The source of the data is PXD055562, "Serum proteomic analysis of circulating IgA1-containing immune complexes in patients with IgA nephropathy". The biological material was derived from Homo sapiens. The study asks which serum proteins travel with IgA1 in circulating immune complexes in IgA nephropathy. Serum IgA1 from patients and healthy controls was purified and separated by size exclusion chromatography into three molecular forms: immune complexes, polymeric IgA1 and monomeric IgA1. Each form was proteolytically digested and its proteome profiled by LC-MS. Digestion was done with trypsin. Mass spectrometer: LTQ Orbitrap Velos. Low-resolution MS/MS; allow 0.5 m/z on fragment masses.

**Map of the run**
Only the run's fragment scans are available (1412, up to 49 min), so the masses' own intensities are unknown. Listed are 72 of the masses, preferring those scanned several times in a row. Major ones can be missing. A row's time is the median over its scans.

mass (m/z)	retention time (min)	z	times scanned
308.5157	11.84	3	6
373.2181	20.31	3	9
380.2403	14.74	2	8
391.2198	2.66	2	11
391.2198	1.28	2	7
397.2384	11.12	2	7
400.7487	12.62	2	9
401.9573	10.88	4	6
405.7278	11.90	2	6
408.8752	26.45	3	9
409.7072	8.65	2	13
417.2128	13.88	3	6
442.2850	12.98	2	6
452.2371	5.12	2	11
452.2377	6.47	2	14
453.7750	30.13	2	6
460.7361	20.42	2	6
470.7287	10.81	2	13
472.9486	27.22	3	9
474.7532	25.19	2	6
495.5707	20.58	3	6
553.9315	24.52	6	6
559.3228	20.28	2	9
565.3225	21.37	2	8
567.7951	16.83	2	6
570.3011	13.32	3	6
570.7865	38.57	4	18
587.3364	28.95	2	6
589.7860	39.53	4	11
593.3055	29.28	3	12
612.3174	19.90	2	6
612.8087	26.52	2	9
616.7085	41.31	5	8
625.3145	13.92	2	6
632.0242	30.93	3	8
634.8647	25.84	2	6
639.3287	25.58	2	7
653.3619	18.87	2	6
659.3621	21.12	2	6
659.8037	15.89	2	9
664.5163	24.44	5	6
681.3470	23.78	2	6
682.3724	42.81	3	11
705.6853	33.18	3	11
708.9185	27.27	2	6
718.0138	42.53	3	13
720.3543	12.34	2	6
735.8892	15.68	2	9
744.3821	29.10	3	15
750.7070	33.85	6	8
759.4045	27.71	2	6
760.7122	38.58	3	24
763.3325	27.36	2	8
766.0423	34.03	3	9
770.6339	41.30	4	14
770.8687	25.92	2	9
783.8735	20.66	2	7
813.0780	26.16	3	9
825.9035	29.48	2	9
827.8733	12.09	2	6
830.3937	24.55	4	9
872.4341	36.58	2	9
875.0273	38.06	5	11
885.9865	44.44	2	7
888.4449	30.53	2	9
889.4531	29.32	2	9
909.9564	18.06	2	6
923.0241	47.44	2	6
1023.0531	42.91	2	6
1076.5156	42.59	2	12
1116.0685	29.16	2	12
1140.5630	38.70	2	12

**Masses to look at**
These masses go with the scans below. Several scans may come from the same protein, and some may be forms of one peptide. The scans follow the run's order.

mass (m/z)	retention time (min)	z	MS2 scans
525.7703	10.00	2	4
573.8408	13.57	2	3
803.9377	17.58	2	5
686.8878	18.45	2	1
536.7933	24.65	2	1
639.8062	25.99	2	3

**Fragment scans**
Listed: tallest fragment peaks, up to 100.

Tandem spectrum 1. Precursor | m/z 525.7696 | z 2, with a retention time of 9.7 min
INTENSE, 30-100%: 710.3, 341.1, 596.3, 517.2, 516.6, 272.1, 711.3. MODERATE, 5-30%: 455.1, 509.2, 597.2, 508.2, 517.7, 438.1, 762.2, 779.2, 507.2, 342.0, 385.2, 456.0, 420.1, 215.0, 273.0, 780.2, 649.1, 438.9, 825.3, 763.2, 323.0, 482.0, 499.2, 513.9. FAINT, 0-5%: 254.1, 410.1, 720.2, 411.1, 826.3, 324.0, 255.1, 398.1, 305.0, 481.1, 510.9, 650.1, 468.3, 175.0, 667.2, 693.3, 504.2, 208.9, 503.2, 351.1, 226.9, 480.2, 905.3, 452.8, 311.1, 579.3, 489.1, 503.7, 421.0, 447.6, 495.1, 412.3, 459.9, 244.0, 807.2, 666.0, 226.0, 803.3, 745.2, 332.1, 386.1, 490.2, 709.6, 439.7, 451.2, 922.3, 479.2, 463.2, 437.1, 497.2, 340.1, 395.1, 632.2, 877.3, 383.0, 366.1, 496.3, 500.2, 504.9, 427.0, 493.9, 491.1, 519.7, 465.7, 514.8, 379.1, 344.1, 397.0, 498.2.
Call: EEIYMLPR
ID confidence: secure
Source protein: Chromodomain-helicase-DNA-binding protein 1 (CHD1, O14646) (or a close relative)
Matched peaks: 516.6 precursor-H2O++, 272.1 y2+, 779.2 b6+, 507.2 a4+, 385.2 y3+, 780.2 b6+ M+1, 499.2 y4-NH3+, 254.1 y2-H2O+, 175.0 y1+, 386.1 y3+ M+1, 500.2 y4-NH3+ M+1

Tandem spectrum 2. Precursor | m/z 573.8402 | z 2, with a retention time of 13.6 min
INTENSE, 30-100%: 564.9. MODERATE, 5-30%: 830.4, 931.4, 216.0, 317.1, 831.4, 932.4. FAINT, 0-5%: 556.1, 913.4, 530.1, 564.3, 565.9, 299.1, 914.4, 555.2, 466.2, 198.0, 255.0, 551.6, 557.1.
Call: SKTPLTATLSK
ID confidence: probable
Source protein: Immunoglobulin heavy constant alpha 1 (IGHA1, P01876)
Matched peaks: 564.9 precursor-H2O++, 830.4 y8+, 931.4 y9+, 317.1 b3+, 831.4 y8+ M+1, 932.4 y9+ M+1, 530.1 y10++, 299.1 b3-H2O+

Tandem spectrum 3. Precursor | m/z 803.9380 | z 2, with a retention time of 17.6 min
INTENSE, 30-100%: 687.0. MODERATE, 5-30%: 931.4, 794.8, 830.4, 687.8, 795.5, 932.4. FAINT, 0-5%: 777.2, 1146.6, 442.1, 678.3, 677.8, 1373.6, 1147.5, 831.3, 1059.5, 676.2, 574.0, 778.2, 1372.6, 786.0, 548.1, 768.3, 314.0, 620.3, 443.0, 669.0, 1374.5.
Relative to scan 2, the neutral mass is about 460.20 Da heavier. Recurring here: that scan's y8+ and y9+. Moved by the same mass: scan 2's b3+ to 777.2 (b7+ here).
Call: AYPESKTPLTATLSK
ID confidence: secure
Source protein: Immunoglobulin heavy constant alpha 1 (IGHA1, P01876)
Matched peaks: 687.0 y13++, 931.4 y9+, 794.8 precursor-H2O++, 830.4 y8+, 932.4 y9+ M+1, 777.2 b7+, 1146.6 y11+, 677.8 y13-H2O++, 1373.6 b13+, 1147.5 y11+ M+1, 831.3 y8+ M+1, 1059.5 y10+, 676.2 b6+, 574.0 y11++, 778.2 b7+ M+1, 548.1 b5+, 314.0 b3-H2O+, 620.3 y6+, 1374.5 b13+ M+1

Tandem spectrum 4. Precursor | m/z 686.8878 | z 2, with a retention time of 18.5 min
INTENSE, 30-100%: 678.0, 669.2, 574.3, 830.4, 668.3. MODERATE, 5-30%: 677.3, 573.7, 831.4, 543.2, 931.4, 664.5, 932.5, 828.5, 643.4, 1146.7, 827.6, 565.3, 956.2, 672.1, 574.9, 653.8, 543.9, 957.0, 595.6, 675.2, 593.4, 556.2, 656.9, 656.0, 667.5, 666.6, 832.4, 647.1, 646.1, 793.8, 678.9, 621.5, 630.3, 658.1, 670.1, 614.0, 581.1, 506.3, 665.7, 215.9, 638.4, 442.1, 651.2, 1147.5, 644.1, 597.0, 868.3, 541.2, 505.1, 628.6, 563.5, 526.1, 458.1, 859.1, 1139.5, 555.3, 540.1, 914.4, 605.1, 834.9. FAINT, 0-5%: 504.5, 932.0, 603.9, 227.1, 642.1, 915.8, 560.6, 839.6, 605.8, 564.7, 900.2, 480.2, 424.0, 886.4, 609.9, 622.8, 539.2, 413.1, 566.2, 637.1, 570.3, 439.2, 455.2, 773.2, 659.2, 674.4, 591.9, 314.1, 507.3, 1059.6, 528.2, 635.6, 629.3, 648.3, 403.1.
Compared with scan 2, this peptide measures about 226.10 Da heavier. The peaks in common include that scan's y8+ and y9+. Shifted by that mass: scan 2's b3+ to 543.2 (b5+ here).
Call: PESKTPLTATLSK
ID confidence: secure
Source protein: Immunoglobulin heavy constant alpha 1 (IGHA1, P01876)
Matched peaks: 678.0 precursor-H2O++, 574.3 y11++, 830.4 y8+, 831.4 y8+ M+1, 543.2 b5+, 931.4 y9+, 1146.7 y11+, 442.1 b4+, 1147.5 y11+ M+1, 1139.5 b11+, 227.1 b2+, 314.1 b3+, 1059.6 y10+

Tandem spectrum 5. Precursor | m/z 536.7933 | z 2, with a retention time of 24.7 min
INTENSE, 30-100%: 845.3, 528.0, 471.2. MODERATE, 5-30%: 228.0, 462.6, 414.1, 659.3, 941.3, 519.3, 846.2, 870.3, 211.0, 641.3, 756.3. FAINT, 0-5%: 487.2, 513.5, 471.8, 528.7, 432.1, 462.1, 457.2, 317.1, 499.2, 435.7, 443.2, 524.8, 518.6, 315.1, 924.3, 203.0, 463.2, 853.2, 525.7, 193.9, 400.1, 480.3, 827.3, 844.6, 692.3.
Call: VQWKVDNAL
ID confidence: secure
Source protein: Immunoglobulin kappa constant (IGKC, P01834) (or a close relative)
Matched peaks: 845.3 y7+, 528.0 precursor-H2O++, 471.2 b8++, 228.0 b2+, 462.6 b8-NH3++ or b8-H2O++, 414.1 b3+, 659.3 y6+, 941.3 b8+, 846.2 y7+ M+1, 870.3 b7+, 211.0 b2-NH3+, 756.3 b6+, 487.2 y8++, 432.1 y4+, 317.1 y3+, 435.7 b7++, 203.0 y2+

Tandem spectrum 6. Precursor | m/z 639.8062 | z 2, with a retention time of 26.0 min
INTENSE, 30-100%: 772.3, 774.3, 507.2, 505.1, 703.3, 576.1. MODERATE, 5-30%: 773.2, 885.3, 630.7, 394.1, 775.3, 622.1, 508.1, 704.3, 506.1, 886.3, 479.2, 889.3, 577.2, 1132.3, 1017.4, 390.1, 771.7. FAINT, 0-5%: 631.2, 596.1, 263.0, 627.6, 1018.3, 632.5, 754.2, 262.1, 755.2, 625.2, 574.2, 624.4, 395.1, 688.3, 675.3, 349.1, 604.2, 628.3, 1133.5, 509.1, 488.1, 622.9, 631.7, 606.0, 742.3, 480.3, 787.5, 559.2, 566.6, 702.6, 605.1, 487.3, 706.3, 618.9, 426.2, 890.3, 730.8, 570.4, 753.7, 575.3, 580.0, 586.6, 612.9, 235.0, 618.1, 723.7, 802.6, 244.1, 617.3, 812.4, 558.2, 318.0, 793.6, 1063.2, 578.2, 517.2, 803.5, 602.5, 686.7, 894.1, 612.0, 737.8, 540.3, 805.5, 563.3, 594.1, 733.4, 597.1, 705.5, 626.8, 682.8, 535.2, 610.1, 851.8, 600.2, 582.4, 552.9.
Call: YVMLPVADQDQ
ID confidence: secure
Source protein: Haptoglobin (HP, P00738)
Matched peaks: 772.3 y7+, 774.3 b7+, 507.2 b4+, 505.1 y4+, 703.3 b6+, 576.1 y5+, 773.2 y7+ M+1, 885.3 y8+, 630.7 precursor-H2O++, 394.1 b3+, 775.3 b7+ M+1, 508.1 b4+ M+1, 704.3 b6+ M+1, 506.1 y4+ M+1, 886.3 y8+ M+1, 479.2 a4+, 889.3 b8+, 577.2 y5+ M+1, 1132.3 b10+, 1017.4 b9+, 390.1 y3+, 263.0 b2+, 1018.3 b9+ M+1, 754.2 y7-H2O+, 262.1 y2+, 395.1 b3+ M+1, 604.2 b5+, 1133.5 b10+ M+1, 488.1 y4-NH3+, 890.3 b8+ M+1

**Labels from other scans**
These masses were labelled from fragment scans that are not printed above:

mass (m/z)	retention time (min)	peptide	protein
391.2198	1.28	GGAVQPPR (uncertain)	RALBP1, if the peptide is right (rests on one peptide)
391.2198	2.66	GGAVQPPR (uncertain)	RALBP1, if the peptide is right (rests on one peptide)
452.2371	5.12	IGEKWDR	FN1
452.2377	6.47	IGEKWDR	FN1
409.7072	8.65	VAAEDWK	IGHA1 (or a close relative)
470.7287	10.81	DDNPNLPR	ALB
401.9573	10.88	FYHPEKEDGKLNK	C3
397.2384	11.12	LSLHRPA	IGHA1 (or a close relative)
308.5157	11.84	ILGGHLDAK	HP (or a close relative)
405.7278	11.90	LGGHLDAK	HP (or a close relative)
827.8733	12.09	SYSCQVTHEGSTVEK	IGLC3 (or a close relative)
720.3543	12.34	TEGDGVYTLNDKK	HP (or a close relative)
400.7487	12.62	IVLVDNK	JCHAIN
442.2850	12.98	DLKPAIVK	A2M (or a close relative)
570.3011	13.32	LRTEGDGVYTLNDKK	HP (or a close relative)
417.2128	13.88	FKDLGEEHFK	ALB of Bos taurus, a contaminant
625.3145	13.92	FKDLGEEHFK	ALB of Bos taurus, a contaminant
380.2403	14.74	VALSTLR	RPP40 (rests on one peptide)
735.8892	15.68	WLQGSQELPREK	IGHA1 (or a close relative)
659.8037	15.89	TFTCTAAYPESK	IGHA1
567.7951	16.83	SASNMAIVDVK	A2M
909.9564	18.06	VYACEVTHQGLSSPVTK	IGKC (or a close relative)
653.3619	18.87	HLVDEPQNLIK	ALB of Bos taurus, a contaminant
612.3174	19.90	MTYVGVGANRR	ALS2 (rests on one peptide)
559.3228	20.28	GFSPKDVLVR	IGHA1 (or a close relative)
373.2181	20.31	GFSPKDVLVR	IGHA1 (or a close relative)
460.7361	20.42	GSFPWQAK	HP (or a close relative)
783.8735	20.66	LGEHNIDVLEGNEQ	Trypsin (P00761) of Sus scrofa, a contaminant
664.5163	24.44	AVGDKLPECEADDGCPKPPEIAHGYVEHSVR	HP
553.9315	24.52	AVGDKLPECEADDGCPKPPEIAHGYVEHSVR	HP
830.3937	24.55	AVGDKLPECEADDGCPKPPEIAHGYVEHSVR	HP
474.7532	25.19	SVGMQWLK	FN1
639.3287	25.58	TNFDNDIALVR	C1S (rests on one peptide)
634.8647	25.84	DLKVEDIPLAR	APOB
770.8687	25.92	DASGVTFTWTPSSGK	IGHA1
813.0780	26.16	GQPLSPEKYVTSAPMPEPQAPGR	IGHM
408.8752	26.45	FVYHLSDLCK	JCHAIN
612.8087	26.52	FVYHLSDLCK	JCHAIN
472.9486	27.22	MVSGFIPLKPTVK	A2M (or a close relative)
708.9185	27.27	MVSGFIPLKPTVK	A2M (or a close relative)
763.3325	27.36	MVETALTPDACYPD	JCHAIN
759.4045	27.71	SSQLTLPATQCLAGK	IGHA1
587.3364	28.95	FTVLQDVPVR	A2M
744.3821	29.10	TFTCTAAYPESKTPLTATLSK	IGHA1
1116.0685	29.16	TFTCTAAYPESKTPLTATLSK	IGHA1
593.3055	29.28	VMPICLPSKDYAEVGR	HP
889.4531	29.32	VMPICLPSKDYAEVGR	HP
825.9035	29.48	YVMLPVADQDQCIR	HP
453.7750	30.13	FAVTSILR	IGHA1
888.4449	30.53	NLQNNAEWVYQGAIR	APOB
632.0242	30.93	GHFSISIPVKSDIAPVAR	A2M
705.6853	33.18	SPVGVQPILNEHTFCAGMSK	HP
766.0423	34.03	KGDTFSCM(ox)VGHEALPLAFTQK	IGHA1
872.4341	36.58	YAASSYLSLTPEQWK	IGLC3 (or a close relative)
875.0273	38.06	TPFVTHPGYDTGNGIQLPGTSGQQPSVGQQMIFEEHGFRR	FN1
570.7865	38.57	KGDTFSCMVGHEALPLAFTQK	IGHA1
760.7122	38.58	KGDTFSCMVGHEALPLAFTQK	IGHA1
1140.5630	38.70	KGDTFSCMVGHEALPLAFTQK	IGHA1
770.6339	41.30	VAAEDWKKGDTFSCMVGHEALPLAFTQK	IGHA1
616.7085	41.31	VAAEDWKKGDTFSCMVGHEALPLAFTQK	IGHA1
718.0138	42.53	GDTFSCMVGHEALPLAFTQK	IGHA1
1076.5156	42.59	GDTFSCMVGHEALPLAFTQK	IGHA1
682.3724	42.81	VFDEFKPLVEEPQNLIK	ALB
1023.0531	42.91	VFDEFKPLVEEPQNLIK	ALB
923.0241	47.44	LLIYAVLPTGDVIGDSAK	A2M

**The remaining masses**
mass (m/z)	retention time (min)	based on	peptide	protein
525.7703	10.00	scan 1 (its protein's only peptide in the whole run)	EEIYMLPR	CHD1 (or a close relative) (rests on one peptide)
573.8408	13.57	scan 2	SKTPLTATLSK	IGHA1
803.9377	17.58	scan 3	AYPESKTPLTATLSK	IGHA1
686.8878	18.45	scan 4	PESKTPLTATLSK	IGHA1
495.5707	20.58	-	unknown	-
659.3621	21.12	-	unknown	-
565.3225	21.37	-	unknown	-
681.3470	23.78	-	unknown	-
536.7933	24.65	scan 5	VQWKVDNAL	IGKC (or a close relative)
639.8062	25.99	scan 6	YVMLPVADQDQ	HP
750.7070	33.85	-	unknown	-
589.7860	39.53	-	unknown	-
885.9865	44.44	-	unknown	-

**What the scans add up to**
- Scans 2, 3 and 4: 3 peptides of Immunoglobulin heavy constant alpha 1 (IGHA1, P01876). These scans cover residues 207-221 of its 398 residues.